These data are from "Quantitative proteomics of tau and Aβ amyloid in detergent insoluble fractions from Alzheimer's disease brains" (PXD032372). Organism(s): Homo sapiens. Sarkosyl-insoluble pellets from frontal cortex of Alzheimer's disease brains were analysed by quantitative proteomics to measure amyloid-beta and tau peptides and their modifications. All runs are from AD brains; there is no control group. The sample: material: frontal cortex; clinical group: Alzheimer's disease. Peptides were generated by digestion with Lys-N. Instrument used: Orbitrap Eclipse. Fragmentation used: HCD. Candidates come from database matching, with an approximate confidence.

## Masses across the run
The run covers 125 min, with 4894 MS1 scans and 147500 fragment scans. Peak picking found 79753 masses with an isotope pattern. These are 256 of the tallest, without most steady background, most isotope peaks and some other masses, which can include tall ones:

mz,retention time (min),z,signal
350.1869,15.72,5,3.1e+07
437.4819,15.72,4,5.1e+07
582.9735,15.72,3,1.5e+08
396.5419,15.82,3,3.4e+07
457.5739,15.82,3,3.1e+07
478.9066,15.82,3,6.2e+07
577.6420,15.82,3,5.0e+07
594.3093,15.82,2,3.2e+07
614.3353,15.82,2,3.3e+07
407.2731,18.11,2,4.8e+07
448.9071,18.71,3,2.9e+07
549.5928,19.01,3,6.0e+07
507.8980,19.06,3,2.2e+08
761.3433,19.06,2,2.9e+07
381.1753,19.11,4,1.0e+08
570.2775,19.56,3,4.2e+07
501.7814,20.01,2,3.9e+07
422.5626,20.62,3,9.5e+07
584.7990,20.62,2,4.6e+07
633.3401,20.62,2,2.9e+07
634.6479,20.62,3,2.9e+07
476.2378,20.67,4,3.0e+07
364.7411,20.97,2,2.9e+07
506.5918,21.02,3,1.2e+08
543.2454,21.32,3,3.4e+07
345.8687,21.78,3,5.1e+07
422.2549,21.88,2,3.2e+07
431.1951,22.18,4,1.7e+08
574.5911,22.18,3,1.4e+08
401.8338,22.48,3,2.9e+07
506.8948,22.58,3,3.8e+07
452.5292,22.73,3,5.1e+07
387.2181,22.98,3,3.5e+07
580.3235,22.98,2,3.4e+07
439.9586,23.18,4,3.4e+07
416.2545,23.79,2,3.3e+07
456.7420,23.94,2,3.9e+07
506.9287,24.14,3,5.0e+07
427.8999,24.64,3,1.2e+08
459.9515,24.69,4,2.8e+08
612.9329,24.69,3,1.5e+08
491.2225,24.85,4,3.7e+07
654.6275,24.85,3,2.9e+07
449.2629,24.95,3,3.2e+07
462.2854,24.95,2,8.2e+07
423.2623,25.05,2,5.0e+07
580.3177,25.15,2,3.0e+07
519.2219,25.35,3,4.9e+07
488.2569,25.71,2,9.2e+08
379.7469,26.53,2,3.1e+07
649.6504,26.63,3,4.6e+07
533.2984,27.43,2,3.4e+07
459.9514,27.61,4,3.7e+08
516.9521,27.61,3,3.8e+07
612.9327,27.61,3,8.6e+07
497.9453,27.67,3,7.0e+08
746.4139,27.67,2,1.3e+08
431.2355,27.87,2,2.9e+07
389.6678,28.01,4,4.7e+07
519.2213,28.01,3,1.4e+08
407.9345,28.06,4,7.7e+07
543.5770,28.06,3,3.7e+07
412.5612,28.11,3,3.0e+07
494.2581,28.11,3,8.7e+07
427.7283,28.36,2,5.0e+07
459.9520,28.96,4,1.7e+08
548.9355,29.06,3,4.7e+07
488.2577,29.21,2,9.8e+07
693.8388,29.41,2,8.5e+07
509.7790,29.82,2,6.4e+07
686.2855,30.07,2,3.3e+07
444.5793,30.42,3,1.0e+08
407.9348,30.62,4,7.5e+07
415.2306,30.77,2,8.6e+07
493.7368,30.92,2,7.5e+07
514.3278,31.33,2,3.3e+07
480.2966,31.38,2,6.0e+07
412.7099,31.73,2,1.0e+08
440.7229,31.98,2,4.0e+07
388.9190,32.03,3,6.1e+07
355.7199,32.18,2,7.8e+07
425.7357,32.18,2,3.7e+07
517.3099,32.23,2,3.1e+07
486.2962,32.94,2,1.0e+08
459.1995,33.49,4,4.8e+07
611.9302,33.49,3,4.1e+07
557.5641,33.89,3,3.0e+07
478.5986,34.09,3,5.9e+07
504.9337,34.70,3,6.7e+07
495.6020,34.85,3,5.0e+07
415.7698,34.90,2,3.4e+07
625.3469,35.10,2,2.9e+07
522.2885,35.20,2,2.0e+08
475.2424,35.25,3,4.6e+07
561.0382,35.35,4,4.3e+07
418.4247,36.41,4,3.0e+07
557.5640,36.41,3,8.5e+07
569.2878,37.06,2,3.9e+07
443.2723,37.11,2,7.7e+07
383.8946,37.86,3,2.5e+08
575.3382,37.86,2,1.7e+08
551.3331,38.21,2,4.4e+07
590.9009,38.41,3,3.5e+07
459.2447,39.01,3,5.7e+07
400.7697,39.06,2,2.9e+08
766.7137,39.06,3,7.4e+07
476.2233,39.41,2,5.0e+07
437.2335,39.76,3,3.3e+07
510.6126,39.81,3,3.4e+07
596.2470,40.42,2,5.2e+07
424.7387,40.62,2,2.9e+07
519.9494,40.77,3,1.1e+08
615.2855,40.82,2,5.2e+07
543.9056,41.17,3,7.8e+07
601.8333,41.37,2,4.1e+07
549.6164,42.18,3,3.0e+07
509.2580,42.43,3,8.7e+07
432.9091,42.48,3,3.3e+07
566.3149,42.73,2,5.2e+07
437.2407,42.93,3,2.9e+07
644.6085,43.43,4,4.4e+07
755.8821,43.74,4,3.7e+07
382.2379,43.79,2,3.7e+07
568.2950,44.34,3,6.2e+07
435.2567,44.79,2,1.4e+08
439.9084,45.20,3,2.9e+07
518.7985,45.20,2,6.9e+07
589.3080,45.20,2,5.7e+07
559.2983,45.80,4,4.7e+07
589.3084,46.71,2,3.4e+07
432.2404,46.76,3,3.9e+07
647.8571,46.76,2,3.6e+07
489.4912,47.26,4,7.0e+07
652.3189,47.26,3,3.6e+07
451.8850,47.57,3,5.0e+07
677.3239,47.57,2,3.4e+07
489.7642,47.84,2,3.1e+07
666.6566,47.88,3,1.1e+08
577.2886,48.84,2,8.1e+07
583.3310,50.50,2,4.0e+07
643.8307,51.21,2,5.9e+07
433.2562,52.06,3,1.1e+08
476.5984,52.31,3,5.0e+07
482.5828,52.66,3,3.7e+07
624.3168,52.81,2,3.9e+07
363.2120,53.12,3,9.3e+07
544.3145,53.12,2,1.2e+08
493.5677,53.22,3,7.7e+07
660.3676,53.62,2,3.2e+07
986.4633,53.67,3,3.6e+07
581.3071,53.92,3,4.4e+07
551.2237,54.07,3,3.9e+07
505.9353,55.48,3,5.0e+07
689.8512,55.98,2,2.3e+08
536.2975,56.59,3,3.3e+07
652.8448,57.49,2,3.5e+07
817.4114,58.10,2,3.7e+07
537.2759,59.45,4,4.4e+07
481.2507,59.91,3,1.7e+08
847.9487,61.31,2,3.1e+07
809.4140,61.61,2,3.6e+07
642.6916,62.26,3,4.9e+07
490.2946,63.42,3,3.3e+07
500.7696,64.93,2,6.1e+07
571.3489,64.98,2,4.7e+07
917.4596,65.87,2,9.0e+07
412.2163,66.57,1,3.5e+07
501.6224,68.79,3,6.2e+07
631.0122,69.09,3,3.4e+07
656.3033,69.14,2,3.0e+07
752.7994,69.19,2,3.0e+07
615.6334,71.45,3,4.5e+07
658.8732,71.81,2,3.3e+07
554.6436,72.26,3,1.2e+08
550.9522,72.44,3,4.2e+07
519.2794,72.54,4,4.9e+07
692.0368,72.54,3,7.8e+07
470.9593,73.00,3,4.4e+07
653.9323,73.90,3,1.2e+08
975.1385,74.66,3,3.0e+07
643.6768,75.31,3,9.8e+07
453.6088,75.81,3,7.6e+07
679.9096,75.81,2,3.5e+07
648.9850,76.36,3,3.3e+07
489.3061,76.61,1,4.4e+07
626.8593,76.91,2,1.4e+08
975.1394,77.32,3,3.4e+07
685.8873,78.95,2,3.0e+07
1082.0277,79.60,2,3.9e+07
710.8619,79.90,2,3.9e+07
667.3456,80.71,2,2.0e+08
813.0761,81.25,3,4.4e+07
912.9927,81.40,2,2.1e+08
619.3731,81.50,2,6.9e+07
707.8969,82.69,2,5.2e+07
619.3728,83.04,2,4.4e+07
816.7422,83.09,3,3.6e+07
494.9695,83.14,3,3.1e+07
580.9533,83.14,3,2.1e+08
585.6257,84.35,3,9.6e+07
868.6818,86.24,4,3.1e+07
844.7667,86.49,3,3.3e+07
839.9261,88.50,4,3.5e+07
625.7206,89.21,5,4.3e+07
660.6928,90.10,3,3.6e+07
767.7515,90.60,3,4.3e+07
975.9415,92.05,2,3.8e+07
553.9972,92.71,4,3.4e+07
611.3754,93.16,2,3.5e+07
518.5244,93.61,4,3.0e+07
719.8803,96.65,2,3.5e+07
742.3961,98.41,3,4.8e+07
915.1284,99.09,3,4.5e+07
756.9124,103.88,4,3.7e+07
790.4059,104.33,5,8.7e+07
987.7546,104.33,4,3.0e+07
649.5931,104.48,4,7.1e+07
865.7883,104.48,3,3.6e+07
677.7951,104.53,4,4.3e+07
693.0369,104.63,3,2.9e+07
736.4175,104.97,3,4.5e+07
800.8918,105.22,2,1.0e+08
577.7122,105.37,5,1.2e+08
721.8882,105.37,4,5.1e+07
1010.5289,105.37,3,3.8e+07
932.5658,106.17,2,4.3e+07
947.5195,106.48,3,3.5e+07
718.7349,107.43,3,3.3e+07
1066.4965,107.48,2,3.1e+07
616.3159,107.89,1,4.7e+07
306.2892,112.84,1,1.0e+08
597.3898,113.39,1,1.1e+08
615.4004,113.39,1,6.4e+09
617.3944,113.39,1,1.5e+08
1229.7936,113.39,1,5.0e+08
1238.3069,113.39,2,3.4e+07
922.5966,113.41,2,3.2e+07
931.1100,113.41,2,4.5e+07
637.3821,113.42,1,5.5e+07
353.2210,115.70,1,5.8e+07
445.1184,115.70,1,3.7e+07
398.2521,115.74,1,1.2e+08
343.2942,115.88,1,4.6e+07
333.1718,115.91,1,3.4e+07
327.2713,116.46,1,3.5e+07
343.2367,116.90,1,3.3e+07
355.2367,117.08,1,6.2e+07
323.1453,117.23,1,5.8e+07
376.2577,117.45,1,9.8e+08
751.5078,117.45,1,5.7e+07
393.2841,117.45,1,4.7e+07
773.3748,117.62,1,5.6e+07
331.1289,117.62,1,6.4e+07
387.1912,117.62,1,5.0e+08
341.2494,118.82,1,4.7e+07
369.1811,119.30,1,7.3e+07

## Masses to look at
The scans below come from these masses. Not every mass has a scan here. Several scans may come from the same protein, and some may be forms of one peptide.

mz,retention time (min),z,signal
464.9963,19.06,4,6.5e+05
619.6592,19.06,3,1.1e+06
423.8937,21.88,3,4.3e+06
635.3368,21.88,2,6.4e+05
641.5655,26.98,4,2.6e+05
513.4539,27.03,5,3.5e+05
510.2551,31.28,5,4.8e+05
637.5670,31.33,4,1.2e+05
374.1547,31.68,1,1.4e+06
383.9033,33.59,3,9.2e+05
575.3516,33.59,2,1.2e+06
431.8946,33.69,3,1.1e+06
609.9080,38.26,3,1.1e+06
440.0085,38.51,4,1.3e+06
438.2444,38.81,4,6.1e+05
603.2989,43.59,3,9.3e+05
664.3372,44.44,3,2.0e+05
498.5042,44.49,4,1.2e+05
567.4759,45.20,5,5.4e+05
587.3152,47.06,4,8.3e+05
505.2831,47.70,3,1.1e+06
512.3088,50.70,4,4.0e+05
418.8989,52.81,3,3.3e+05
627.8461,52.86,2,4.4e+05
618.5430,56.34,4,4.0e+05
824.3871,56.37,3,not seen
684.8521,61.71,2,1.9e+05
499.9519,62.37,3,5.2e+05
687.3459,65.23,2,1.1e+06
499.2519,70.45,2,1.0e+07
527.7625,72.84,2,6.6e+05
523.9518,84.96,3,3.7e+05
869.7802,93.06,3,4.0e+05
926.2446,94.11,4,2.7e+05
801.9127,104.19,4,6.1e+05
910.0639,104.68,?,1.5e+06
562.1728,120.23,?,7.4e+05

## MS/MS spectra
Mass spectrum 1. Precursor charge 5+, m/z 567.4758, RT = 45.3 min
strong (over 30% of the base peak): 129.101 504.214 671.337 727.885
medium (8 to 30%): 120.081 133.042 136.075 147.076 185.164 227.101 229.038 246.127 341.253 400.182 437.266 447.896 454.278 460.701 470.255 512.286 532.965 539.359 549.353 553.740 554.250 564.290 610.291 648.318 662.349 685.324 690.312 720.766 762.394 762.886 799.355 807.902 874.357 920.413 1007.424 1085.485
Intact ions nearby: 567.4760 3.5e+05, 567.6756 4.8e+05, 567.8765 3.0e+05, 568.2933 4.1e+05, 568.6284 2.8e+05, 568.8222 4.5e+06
Peptide call: KKSPSEARQDVDLC(cam)LVSSC(cam)EYKHP
Estimated confidence: 90%
Assignments: b2++ at 129.101, imm. C(cam) at 133.042, imm. Y at 136.075, b12+++ at 447.896, y7++ at 460.701, y8++ at 504.214, y9++ at 553.740, b10++ at 564.290, y10++ at 610.291, b12-H2O++ at 662.349, b12++ at 671.337, y11++ at 690.312, b13++ at 727.885, b14++ at 807.902, y8+ at 1007.424

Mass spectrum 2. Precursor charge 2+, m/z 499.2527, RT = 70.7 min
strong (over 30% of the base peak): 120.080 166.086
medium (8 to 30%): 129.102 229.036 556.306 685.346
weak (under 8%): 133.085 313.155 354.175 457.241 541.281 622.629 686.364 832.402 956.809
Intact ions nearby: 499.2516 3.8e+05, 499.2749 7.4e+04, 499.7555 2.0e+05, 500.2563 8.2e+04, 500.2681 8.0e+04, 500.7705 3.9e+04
Peptide call: KNVDVEFF
Estimated confidence: 98%
Assignments: imm. F at 120.080, y1+ at 166.086, y2+ at 313.155, b4+ at 457.241, b5+ at 556.306, b6+ at 685.346

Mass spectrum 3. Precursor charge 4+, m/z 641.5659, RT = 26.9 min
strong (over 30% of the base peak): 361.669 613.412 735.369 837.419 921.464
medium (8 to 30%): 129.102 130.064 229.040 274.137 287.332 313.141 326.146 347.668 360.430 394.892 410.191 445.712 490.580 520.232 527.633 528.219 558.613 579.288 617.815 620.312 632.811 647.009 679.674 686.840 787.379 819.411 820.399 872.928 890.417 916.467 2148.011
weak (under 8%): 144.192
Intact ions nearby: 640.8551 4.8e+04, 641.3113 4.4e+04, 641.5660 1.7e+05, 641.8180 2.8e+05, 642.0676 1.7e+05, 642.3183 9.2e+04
Peptide call: KHM(ox)DPPPAPVQDRSPSPRHPDVS
Estimated confidence: 90%
Assignments: b5++ at 313.141, b6++ at 361.669, b7++ at 410.191, b8++ at 445.712, b4+ at 528.219, y15+++ at 558.613, y11++ at 617.815, y15++ at 837.419, y16++ at 872.928, b8+ at 890.417, y17++ at 921.464

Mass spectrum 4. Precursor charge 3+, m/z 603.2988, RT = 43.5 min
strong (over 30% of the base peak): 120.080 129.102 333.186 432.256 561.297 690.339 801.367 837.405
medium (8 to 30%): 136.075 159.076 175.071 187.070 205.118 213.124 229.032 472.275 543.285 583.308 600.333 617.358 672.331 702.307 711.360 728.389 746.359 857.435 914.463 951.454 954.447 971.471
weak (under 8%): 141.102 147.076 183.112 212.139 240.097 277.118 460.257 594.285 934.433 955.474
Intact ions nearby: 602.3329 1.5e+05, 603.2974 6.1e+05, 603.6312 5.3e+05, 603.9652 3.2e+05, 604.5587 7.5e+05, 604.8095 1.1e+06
Peptide call: KTLEQQENFEEVARS
Estimated confidence: 99%
Assignments: imm. F at 120.080, b2-H2O+ at 212.139, b2-NH3+ at 213.124, int. FE at 277.118, y3+ at 333.186, y4+ at 432.256, b4+ at 472.275, y5-H2O+ at 543.285, y5+ at 561.297, b5-NH3+ at 583.308, b5+ at 600.333, y6-H2O+ at 672.331, y6+ at 690.339, b6-NH3+ at 711.360, b6+ at 728.389, y7+ at 837.405, b7+ at 857.435, y8-NH3+ at 934.433, y8+ at 951.454, b8-NH3+ at 954.447, b8+ at 971.471

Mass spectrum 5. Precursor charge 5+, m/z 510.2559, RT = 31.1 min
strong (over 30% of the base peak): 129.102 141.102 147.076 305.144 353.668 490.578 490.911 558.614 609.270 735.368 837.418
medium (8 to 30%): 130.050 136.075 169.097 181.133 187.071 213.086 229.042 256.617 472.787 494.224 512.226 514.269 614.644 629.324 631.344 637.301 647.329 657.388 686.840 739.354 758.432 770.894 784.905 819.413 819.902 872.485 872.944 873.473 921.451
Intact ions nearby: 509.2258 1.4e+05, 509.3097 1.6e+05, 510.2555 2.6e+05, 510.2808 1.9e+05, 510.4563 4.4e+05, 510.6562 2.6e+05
Compared with scan 3, the neutral mass is about 15.99 Da lighter. Shared peaks include scan 3's y15++, y15+++, y16++ and y17++. Moved by the same mass, divided by the ion's charge: scan 3's b4+ to 512.226, b5++ to 305.144, b6++ to 353.668.
Peptide call: KHMDPPPAPVQDRSPSPRHPDVS
Estimated confidence: 90%
Assignments: int. PA-CO at 141.102, int. PA at 169.097, int. DP at 213.086, b4++ at 256.617, b5++ at 305.144, b6++ at 353.668, b13+++ at 490.578, b13+++ iso1 at 490.911, b4+ at 512.226, y15+++ at 558.614, b5+ at 609.270, y17+++ at 614.644, b13++ at 735.368, y13++ at 739.354, y15++ at 837.418, y16++ at 872.944, y17++ at 921.451

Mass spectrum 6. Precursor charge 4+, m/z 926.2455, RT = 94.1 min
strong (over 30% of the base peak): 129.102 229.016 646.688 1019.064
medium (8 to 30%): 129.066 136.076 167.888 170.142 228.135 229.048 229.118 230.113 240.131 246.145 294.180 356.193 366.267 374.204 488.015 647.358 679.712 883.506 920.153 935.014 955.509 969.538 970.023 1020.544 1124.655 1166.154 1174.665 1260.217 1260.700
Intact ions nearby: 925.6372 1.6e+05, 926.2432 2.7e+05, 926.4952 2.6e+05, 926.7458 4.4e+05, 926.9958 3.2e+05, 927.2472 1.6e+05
Peptide call: KEFAQIIKIGRTHTQDAVPLTLGQEFSGYVQQV
Estimated confidence: 60%
Not ruled out: something else 40%
Assignments: imm. Y at 136.076, y2-H2O+ at 228.135, y2-NH3+ at 229.118, b4-NH3++ at 230.113, y2+ at 246.145, y3-H2O+ at 356.193, y3+ at 374.204, b17+++ at 646.688, b18+++ at 679.712, b17++ at 969.538, b18++ at 1019.064, b21-NH3++ at 1166.154, b21++ at 1174.665

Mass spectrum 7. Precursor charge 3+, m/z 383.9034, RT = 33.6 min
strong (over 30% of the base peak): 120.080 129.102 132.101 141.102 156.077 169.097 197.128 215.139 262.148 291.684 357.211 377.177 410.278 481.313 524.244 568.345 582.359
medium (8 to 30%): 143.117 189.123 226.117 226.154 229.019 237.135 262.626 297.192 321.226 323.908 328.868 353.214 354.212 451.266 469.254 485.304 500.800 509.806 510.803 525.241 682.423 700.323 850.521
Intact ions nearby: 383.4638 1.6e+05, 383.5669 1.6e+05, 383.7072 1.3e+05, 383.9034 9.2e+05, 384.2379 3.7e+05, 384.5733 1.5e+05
Peptide call: KPLAASPKPAGL
Estimated confidence: 99%
Assignments: y1+ at 132.101, int. PA-CO at 141.102, int. PA at 169.097, y2+ at 189.123, b4-NH3++ at 197.128, int. PAG at 226.117, b2+ at 226.154, y6++ at 291.684, int. KPA at 297.192, b3-H2O+ at 321.226, int. KPAG at 354.212, y4+ at 357.211, b4+ at 410.278, int. PKPAG at 451.266, b5+ at 481.313, y5+ at 485.304, b11-H2O++ at 500.800, b11++ at 509.806, b6+ at 568.345, y6+ at 582.359

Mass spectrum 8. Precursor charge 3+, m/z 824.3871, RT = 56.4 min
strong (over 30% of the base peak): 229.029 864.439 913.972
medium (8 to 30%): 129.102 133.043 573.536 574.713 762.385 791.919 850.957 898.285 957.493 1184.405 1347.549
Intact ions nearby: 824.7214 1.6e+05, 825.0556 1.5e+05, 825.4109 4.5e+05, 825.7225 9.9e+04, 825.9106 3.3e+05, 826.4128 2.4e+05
Peptide call: KKSPSEARQDVDLC(cam)LVSSC(cam)EY
Estimated confidence: 60%
Not ruled out: something else 40%
Assignments: b2++ at 129.102, imm. C(cam) at 133.043, b15++ at 864.439, b16++ at 913.972, b17++ at 957.493

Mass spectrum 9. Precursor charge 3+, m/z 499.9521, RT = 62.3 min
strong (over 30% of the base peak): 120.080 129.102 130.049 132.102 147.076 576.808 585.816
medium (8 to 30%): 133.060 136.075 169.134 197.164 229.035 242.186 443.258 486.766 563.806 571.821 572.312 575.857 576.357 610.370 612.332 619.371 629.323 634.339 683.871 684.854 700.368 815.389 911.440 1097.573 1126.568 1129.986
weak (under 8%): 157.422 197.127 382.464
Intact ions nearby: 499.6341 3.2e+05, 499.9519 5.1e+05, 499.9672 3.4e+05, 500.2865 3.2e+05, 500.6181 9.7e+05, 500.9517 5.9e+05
Peptide call: KIGGVTERMPTPVI
Estimated confidence: 90%
Assignments: y1+ at 132.102, b2+ at 242.186, b9++ at 486.766, y10++ at 571.821, b11-H2O++ at 576.808, b11++ at 585.816, b12++ at 634.339, b13++ at 683.871

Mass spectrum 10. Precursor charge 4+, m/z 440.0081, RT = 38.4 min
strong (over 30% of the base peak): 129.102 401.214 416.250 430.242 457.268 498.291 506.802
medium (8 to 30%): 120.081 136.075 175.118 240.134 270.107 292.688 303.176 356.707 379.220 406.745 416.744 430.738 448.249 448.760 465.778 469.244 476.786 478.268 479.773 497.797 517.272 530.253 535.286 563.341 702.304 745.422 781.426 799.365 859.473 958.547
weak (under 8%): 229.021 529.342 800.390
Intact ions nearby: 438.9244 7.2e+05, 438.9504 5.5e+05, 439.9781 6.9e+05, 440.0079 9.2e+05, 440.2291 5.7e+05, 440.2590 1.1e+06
Peptide call: KATFSPIVTVEPRRR
Estimated confidence: 99%
Assignments: imm. F at 120.081, y1+ at 175.118, y4++ at 292.688, y6++ at 406.745, b4-H2O+ at 430.242, y7++ at 457.268, y8-H2O++ at 497.797, y8-NH3++ at 498.291, y8++ at 506.802, b5-H2O+ at 517.272, b5+ at 535.286, y9++ at 563.341, b7+ at 745.422

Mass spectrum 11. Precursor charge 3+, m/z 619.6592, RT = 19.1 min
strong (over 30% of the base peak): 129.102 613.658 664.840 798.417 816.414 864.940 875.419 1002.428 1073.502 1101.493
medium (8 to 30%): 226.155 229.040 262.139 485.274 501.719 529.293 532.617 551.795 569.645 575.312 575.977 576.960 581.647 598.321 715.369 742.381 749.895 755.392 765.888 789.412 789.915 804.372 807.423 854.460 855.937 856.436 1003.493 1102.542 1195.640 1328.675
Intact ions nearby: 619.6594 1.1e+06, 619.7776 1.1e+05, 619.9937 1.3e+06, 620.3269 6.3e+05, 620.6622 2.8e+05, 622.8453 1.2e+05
Peptide call: KPTTTPEVKAARGEEKD
Estimated confidence: 99%
Assignments: b2+ at 226.155, y2+ at 262.139, b5+ at 529.293, y10++ at 551.795, y16+++ at 576.960, precursor-H2O+++ at 613.658, y12++ at 664.840, y13++ at 715.369, b7+ at 755.392, y14++ at 765.888, b15-H2O++ at 789.412, b15-NH3++ at 789.915, b15++ at 798.417, y15++ at 816.414, b8+ at 854.460, y16-H2O++ at 855.937, y16-NH3++ at 856.436, y16++ at 864.940, y8+ at 875.419, y12+ at 1328.675

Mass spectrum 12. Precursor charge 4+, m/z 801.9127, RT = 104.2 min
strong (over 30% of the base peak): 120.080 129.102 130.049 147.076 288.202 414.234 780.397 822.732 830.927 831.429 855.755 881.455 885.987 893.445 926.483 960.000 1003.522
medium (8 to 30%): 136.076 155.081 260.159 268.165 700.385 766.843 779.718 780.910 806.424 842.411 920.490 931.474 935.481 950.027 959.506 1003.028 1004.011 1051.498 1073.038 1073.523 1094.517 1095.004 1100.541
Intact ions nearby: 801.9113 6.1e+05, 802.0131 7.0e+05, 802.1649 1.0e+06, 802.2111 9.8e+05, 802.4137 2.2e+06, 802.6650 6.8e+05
Peptide call: KSQSSNDTFPTAMHIAAAIEVHEVLLPGLQ
Estimated confidence: 90%
Assignments: imm. F at 120.080, y1-NH3+ at 130.049, y1+ at 147.076, y2+ at 260.159, int. LPG at 268.165, y4+ at 414.234, b14++ at 766.843, b22+++ at 779.718, b23+++ at 822.732, b24+++ at 855.755, b25+++ at 893.445, b21++ at 1100.541

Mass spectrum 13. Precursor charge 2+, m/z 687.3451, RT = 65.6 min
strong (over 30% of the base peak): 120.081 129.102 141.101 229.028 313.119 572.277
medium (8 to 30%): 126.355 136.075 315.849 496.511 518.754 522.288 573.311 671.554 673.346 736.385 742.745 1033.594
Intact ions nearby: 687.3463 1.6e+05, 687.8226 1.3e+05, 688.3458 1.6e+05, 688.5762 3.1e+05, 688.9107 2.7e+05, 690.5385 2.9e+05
Peptide call: unknown

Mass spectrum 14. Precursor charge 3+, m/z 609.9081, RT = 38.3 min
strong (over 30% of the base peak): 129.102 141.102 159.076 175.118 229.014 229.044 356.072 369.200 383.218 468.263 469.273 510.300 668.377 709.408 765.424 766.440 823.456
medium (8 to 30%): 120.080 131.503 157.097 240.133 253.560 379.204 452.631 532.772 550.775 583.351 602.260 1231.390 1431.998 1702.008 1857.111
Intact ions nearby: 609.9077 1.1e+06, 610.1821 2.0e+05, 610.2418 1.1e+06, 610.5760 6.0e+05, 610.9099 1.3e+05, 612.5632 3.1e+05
Peptide call: none found

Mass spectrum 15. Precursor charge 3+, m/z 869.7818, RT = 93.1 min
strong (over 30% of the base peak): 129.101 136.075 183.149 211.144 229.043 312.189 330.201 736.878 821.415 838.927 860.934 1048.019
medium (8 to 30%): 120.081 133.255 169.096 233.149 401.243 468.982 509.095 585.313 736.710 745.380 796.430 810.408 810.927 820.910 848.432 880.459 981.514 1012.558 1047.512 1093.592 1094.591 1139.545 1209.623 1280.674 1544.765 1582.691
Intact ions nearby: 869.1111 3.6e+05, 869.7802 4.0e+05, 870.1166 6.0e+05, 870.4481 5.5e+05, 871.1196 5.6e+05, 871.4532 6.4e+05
Peptide call: KDIEVLEGKPIYVDC(cam)YGNLAPLT
Estimated confidence: 90%
Assignments: imm. Y at 136.075, y2+ at 233.149, y3-H2O+ at 312.189, y3+ at 330.201, y4+ at 401.243, b5+ at 585.313, b15++ at 880.459, b9+ at 1012.558, b18++ at 1047.512, b18++ iso1 at 1048.019

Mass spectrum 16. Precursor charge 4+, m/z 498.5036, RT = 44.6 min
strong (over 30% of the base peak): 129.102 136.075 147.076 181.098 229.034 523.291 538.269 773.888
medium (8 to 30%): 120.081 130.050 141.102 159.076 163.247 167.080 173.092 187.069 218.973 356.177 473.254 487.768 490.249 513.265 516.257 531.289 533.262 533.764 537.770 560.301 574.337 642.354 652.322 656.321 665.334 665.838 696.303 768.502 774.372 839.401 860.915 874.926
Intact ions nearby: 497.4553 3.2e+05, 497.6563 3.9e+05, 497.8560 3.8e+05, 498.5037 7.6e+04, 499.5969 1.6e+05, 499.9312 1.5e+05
Peptide call: KIHGSGHVEEPASPLAAYQ
Estimated confidence: 90%
Assignments: y1-NH3+ at 130.050, imm. Y at 136.075, y1+ at 147.076, b9++ at 473.254, b5+ at 523.291, b10++ at 537.770, b10++ iso1 at 538.269, b13-H2O++ at 656.321, b13++ at 665.334, b13++ iso1 at 665.838

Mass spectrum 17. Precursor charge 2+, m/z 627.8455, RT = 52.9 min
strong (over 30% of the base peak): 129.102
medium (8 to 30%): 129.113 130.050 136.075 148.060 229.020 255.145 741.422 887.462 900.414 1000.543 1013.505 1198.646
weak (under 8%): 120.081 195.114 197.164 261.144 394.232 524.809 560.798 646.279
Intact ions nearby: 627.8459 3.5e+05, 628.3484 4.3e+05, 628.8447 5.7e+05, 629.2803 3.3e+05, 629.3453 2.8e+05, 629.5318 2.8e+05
Peptide call: KILSC(cam)GEVIHV
Estimated confidence: 90%
Assignments: y2+ at 255.145, b10-NH3++ at 560.798, b8+ at 887.462, y8+ at 900.414, b9+ at 1000.543, y9+ at 1013.505

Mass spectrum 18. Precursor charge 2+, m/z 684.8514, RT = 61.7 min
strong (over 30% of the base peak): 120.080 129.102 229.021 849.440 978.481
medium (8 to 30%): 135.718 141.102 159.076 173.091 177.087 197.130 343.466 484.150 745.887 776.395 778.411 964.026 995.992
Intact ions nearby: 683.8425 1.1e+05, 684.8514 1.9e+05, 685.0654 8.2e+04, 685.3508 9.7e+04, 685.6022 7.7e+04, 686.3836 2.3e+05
Peptide call: KTGSYGALAEITAS
Estimated confidence: 90%
Assignments: y2-H2O+ at 159.076, y2+ at 177.087, b8+ at 778.411, b9+ at 849.440, b10+ at 978.481

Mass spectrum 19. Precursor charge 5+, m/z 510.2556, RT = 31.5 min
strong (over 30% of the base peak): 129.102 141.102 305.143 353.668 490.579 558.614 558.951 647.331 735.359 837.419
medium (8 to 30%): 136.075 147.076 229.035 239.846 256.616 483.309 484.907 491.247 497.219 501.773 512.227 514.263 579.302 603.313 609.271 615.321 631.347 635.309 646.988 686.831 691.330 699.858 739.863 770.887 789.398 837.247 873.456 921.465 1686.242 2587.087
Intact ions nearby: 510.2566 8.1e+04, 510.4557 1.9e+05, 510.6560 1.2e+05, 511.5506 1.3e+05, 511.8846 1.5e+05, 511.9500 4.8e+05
Same precursor as scan 5 and at about the same time. Recurring here: that scan's b5+, b5++, b6++, b13++, b13+++, y15++, y15+++ and y17++.
Peptide call: KHMDPPPAPVQDRSPSPRHPDVS
Estimated confidence: 60%
Not ruled out: something else 40%
Assignments: b4++ at 256.616, b5++ at 305.143, b6++ at 353.668, b13+++ at 490.579, b4+ at 512.227, y15+++ at 558.614, y15+++ iso1 at 558.951, b5+ at 609.271, y18+++ at 646.988, b13++ at 735.359, y7-H2O+ at 789.398, y15++ at 837.419, y17++ at 921.465

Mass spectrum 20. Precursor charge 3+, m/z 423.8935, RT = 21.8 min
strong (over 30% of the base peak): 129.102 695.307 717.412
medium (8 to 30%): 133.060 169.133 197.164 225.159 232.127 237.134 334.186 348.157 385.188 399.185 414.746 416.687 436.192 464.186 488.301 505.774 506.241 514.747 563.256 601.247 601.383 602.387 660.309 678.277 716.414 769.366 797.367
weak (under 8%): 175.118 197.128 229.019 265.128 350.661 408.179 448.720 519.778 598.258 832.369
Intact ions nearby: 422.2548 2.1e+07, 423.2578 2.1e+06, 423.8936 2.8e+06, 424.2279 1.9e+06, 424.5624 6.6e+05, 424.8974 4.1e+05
Peptide call: KIPVHPNDHVN
Estimated confidence: 99%
Assignments: y1+ at 133.060, b2-NH3+ at 225.159, y2+ at 232.127, int. PVH at 334.186, y6++ at 348.157, y7-NH3++ at 408.179, y7++ at 416.687, int. HPND at 464.186, y9++ at 514.747, b9++ at 519.778, int. PNDHV at 563.256, y5+ at 598.258, int. PVHPND at 660.309, y6-NH3+ at 678.277, y6+ at 695.307, y7+ at 832.369

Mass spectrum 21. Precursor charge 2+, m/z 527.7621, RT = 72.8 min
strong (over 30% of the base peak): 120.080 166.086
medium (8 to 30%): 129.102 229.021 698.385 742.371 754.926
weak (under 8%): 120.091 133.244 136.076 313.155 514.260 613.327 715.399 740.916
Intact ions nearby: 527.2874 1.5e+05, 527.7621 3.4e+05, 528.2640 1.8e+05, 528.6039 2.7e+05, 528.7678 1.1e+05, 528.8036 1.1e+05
Relative to scan 2, the neutral mass is about 57.02 Da heavier. Recurring here: that scan's y1+ and y2+. Moved by the same mass: scan 2's b4+ to 514.260, b5+ to 613.327, b6+ to 742.371.
Peptide call: KNVD(cam)VEFF
Estimated confidence: 55%
Not ruled out: (cam)-KNVDVEFF 10%; something else 35%
The doubt is over which residue is modified.
Assignments, taking the likeliest candidate: imm. F at 120.080, y1+ at 166.086, y2+ at 313.155, b4+ at 514.260, b5+ at 613.327, b6+ at 742.371

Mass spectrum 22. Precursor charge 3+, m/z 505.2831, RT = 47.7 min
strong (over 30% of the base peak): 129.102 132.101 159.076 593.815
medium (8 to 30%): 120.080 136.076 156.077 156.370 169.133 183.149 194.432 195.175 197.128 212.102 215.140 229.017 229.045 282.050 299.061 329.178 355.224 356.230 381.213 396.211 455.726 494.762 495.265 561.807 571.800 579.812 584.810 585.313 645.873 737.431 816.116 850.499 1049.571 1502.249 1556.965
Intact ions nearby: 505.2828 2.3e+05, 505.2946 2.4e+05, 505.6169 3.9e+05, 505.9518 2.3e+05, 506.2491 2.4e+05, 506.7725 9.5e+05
Against scan 9, this peptide measures about 15.99 Da heavier. The peaks in common include scan 9's y1+. Moved by the same mass, divided by the ion's charge: that scan's b9++ to 494.762, b11++ to 593.815, y10++ to 579.812.
Peptide call: KIGGVTERM(ox)PTPVI
Estimated confidence: 90%
Assignments: y1+ at 132.101, b4+ at 356.230, b9++ at 494.762, y10++ at 579.812, b11-H2O++ at 584.810, b11-H2O++ iso1 at 585.313, b11++ at 593.815

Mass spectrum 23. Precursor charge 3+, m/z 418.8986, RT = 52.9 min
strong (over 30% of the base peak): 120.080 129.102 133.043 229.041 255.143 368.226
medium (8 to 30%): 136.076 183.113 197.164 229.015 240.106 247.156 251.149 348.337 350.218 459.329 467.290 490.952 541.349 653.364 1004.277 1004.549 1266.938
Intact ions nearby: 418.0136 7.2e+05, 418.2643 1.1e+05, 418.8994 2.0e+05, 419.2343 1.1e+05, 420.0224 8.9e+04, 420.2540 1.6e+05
Peptide call: KILSC(cam)GEVIHV
Estimated confidence: 90%
Assignments: imm. C(cam) at 133.043, y2+ at 255.143, y3-H2O+ at 350.218, y3+ at 368.226, y4+ at 467.290, y6+ at 653.364

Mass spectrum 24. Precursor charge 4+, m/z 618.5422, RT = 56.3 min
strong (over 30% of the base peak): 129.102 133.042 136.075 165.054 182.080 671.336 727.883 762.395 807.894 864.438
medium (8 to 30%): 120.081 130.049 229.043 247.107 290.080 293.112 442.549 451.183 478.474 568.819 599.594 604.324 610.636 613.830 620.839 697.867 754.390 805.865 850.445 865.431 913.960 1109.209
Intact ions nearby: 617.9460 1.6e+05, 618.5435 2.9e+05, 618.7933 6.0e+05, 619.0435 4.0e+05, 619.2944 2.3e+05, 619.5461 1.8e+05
Relative to scan 1, this peptide measures about 362.20 Da lighter. Recurring here: that scan's b2++, b12++, b13++ and b14++.
Peptide call: KKSPSEARQDVDLC(cam)LVSSC(cam)EY
Estimated confidence: 90%
Assignments: b2++ at 129.102, imm. C(cam) at 133.042, imm. Y at 136.075, y1+ at 182.080, int. C(cam)E at 290.080, y2-H2O+ at 293.112, b11++ at 613.830, b12++ at 671.336, b13++ at 727.883, b14++ at 807.894, b15++ at 864.438, b16++ at 913.960

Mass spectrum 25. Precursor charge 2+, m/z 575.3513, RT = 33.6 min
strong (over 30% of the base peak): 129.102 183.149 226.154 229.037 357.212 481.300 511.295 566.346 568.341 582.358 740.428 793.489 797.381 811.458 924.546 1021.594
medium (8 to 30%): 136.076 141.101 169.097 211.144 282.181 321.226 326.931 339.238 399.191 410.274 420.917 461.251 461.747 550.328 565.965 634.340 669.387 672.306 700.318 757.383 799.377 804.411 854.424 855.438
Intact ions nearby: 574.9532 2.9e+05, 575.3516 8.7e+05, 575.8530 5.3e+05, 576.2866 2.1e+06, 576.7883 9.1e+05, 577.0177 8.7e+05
The same neutral mass as scan 7, in a different charge state and at about the same time. The peaks in common include scan 7's b2+, b4+, b6+, y4+ and y6+.
Peptide call: KPLAASPKPAGL
Estimated confidence: 99%
Assignments: int. PA-CO at 141.101, int. PA at 169.097, int. PL-CO at 183.149, int. PL at 211.144, b2+ at 226.154, int. PLA at 282.181, b3-H2O+ at 321.226, b3+ at 339.238, y4+ at 357.212, b4+ at 410.274, b10++ at 481.300, y11++ at 511.295, b6-H2O+ at 550.328, precursor-H2O++ at 566.346, b6+ at 568.341, y6+ at 582.358, y7+ at 669.387, y8+ at 740.428, b8+ at 793.489, y9+ at 811.458, y10+ at 924.546, y11+ at 1021.594

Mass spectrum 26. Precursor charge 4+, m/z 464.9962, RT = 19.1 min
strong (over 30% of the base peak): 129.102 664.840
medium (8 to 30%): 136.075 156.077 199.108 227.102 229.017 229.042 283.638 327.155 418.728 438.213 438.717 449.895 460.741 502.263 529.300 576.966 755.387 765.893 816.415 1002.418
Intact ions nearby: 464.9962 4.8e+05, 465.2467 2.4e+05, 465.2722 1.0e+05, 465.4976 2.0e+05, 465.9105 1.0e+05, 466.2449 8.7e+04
Same neutral mass as scan 11, at another charge and at about the same time. Recurring here: that scan's b5+, b7+, y12++, y14++, y15++ and y16+++.
Peptide call: KPTTTPEVKAARGEEKD
Estimated confidence: 90%
Assignments: int. PT at 199.108, int. PE at 227.102, b8-H2O++ at 418.728, y8++ at 438.213, precursor-NH3++++ at 460.741, y9++ at 502.263, b5+ at 529.300, y16+++ at 576.966, y12++ at 664.840, b7+ at 755.387, y14++ at 765.893, y15++ at 816.415

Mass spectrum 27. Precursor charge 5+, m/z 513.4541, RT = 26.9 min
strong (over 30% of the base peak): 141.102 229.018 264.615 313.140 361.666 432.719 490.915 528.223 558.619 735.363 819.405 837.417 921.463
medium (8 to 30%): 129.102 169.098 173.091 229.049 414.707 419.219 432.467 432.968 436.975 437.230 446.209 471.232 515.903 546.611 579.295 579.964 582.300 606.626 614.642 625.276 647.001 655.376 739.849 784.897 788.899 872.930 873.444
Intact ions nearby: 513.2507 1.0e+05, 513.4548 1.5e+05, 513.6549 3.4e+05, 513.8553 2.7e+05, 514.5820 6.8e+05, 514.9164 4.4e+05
Same neutral mass as scan 3, in a different charge state and at about the same time. Shared peaks include that scan's b4+, b5++, b6++, y15++, y15+++, y16++ and y17++.
Peptide call: KHM(ox)DPPPAPVQDRSPSPRHPDVS
Estimated confidence: 90%
Assignments: int. PA-CO at 141.102, int. PA at 169.098, b4++ at 264.615, b5++ at 313.140, b6++ at 361.666, b4+ at 528.223, y15+++ at 558.619, y16+++ at 582.300, y17+++ at 614.642, b5+ at 625.276, y18+++ at 647.001, y14++ at 788.899, y15++ at 837.417, y16++ at 872.930, y17++ at 921.463

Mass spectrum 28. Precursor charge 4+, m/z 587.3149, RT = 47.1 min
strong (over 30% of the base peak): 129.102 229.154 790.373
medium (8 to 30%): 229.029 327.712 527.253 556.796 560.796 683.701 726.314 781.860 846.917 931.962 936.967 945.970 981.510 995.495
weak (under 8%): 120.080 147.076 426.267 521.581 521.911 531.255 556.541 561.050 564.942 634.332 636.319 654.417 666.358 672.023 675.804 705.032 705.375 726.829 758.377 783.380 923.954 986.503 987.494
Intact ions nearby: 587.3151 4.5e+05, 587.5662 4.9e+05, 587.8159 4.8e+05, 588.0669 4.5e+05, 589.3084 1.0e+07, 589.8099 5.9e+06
Peptide call: KTFDSSRQRAEGTDIPTVKPL
Estimated confidence: 90%
Assignments: imm. F at 120.080, y2+ at 229.154, y6++ at 327.712, int. PTVK at 426.267, b14+++ at 527.253, b15+++ at 564.942, y6+ at 654.417, b14-NH3++ at 781.860, b14++ at 790.373, b15++ at 846.917, b17-H2O++ at 936.967, b17++ at 945.970, b18-H2O++ at 986.503, b18++ at 995.495

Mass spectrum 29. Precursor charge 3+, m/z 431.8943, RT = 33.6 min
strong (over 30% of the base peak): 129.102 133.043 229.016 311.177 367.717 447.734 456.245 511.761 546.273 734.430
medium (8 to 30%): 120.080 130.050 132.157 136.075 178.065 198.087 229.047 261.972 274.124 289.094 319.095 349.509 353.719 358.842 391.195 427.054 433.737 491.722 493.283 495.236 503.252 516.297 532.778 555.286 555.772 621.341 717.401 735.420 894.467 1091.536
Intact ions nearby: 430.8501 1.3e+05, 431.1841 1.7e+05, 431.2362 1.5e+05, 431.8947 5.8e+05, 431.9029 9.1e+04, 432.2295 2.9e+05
Peptide call: none found

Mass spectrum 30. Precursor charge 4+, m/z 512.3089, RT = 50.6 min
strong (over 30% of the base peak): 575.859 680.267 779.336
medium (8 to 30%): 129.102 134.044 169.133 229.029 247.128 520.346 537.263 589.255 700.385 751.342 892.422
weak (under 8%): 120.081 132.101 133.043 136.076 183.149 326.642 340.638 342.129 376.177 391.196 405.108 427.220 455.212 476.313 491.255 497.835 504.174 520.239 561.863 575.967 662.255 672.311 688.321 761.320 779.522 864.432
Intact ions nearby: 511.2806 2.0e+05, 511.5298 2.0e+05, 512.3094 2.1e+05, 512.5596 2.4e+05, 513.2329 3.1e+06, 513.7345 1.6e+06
Peptide call: KRIRVGLQAQPVPDEIVK
Estimated confidence: 60%
Not ruled out: something else 40%
Assignments: y1-H2O+ at 129.102, b8++ at 476.313, b10++ at 575.859, y6+ at 700.385

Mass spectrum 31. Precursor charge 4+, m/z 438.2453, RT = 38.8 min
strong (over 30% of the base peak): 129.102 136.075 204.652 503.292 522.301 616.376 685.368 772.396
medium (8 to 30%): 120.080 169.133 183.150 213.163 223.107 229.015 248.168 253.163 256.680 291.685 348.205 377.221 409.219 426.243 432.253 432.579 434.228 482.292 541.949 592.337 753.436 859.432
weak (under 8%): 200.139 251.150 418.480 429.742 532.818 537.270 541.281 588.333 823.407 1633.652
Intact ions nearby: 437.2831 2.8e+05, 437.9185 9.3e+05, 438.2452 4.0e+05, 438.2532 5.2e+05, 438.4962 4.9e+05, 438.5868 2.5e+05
Peptide call: KAKDDQTPLHISARLG
Estimated confidence: 90%
Assignments: b2+ at 200.139, int. PLH at 348.205, y7++ at 377.221, y9++ at 482.292, y5+ at 503.292, y10++ at 532.818, y11-NH3++ at 588.333, y6+ at 616.376, y7+ at 753.436
Likely co-fragmented peptide: KKPVSSYLRFS (3+), giving y3+ at 409.219, y4+ at 522.301, y5+ at 685.368, y6+ at 772.396, y7+ at 859.432

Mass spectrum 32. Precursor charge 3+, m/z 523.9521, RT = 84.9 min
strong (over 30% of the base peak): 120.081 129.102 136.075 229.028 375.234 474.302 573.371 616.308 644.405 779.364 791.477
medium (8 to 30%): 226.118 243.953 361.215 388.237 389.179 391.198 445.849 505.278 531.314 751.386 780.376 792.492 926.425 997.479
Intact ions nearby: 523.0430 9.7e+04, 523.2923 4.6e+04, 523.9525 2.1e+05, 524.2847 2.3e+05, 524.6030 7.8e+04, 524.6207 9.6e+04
Peptide call: KDFPQYFAVVSRI
Estimated confidence: 99%
Assignments: imm. F at 120.081, imm. Y at 136.075, b2-H2O+ at 226.118, y3+ at 375.234, int. PQY at 389.179, b3+ at 391.198, y4+ at 474.302, y5+ at 573.371, b5+ at 616.308, y6+ at 644.405, b6+ at 779.364, y7+ at 791.477, b8+ at 997.479

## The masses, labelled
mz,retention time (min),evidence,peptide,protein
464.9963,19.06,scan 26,KPTTTPEVKAARGEEKD,MAP1B
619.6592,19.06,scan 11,KPTTTPEVKAARGEEKD,MAP1B
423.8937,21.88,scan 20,KIPVHPNDHVN,FH
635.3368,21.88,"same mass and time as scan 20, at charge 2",KIPVHPNDHVN,FH
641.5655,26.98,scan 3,KHM(ox)DPPPAPVQDRSPSPRHPDVS,MAP1B
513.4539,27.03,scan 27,KHM(ox)DPPPAPVQDRSPSPRHPDVS,MAP1B
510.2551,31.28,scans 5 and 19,KHMDPPPAPVQDRSPSPRHPDVS,MAP1B
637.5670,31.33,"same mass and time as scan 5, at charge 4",KHMDPPPAPVQDRSPSPRHPDVS,MAP1B
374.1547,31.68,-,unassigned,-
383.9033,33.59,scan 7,KPLAASPKPAGL,MAP1B
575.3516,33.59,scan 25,KPLAASPKPAGL,MAP1B
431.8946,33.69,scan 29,unassigned,-
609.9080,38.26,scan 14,unassigned,-
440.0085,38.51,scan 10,KATFSPIVTVEPRRR,ANK3
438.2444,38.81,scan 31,KAKDDQTPLHISARLG,ANK3
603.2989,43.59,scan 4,KTLEQQENFEEVARS,ANK3
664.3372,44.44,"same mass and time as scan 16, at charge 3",KIHGSGHVEEPASPLAAYQ,ANK3
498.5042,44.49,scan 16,KIHGSGHVEEPASPLAAYQ,ANK3
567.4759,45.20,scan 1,KKSPSEARQDVDLC(cam)LVSSC(cam)EYKHP,MAP1B
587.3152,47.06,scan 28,KTFDSSRQRAEGTDIPTVKPL,ZC2HC1A
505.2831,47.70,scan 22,KIGGVTERM(ox)PTPVI,FH
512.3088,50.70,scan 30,KRIRVGLQAQPVPDEIVK (uncertain),"ANK3, if the peptide is right"
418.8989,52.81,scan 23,KILSC(cam)GEVIHV,PPA2
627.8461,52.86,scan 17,KILSC(cam)GEVIHV,PPA2
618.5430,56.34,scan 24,KKSPSEARQDVDLC(cam)LVSSC(cam)EY,MAP1B
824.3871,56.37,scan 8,KKSPSEARQDVDLC(cam)LVSSC(cam)EY (uncertain),"MAP1B, if the peptide is right"
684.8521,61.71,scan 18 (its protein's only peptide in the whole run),KTGSYGALAEITAS,PPP1R12A (rests on one peptide)
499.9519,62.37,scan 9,KIGGVTERMPTPVI,FH
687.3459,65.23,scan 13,unassigned,-
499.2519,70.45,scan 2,KNVDVEFF,MAP1B
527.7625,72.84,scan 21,KNVD(cam)VEFF (uncertain),"MAP1B, if the peptide is right"
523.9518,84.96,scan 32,KDFPQYFAVVSRI,ANK3
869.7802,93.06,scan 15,KDIEVLEGKPIYVDC(cam)YGNLAPLT,ANK3
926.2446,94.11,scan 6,KEFAQIIKIGRTHTQDAVPLTLGQEFSGYVQQV (uncertain),"FH, if the peptide is right"
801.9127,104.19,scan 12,KSQSSNDTFPTAMHIAAAIEVHEVLLPGLQ,FH
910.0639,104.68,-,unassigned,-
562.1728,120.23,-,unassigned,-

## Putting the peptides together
- Scans 1, 2, 3, 5, 7, 11, 24, 25, 26 and 27: 6 peptides of Microtubule-associated protein 1B (MAP1B, P46821). These scans cover residues 2070-2093, 2196-2218, 2266-2277, 2301-2317 and 2370-2377 of its 2468 residues. Scans 8, 19 and 21 may belong here too.
- Scans 4, 10, 15, 16, 31 and 32: 6 peptides of Ankyrin-3 (ANK3, Q12955). These scans cover residues 495-510, 1128-1140, 1196-1210, 1340-1377 and 4286-4304 of its 4377 residues. Scan 30 may belong here too.
- Scans 9, 12, 20 and 22: 3 peptides of Fumarate hydratase, mitochondrial (FH, P07954). These scans cover residues 80-93 and 172-212 of its 510 residues. Scan 6 may belong here too.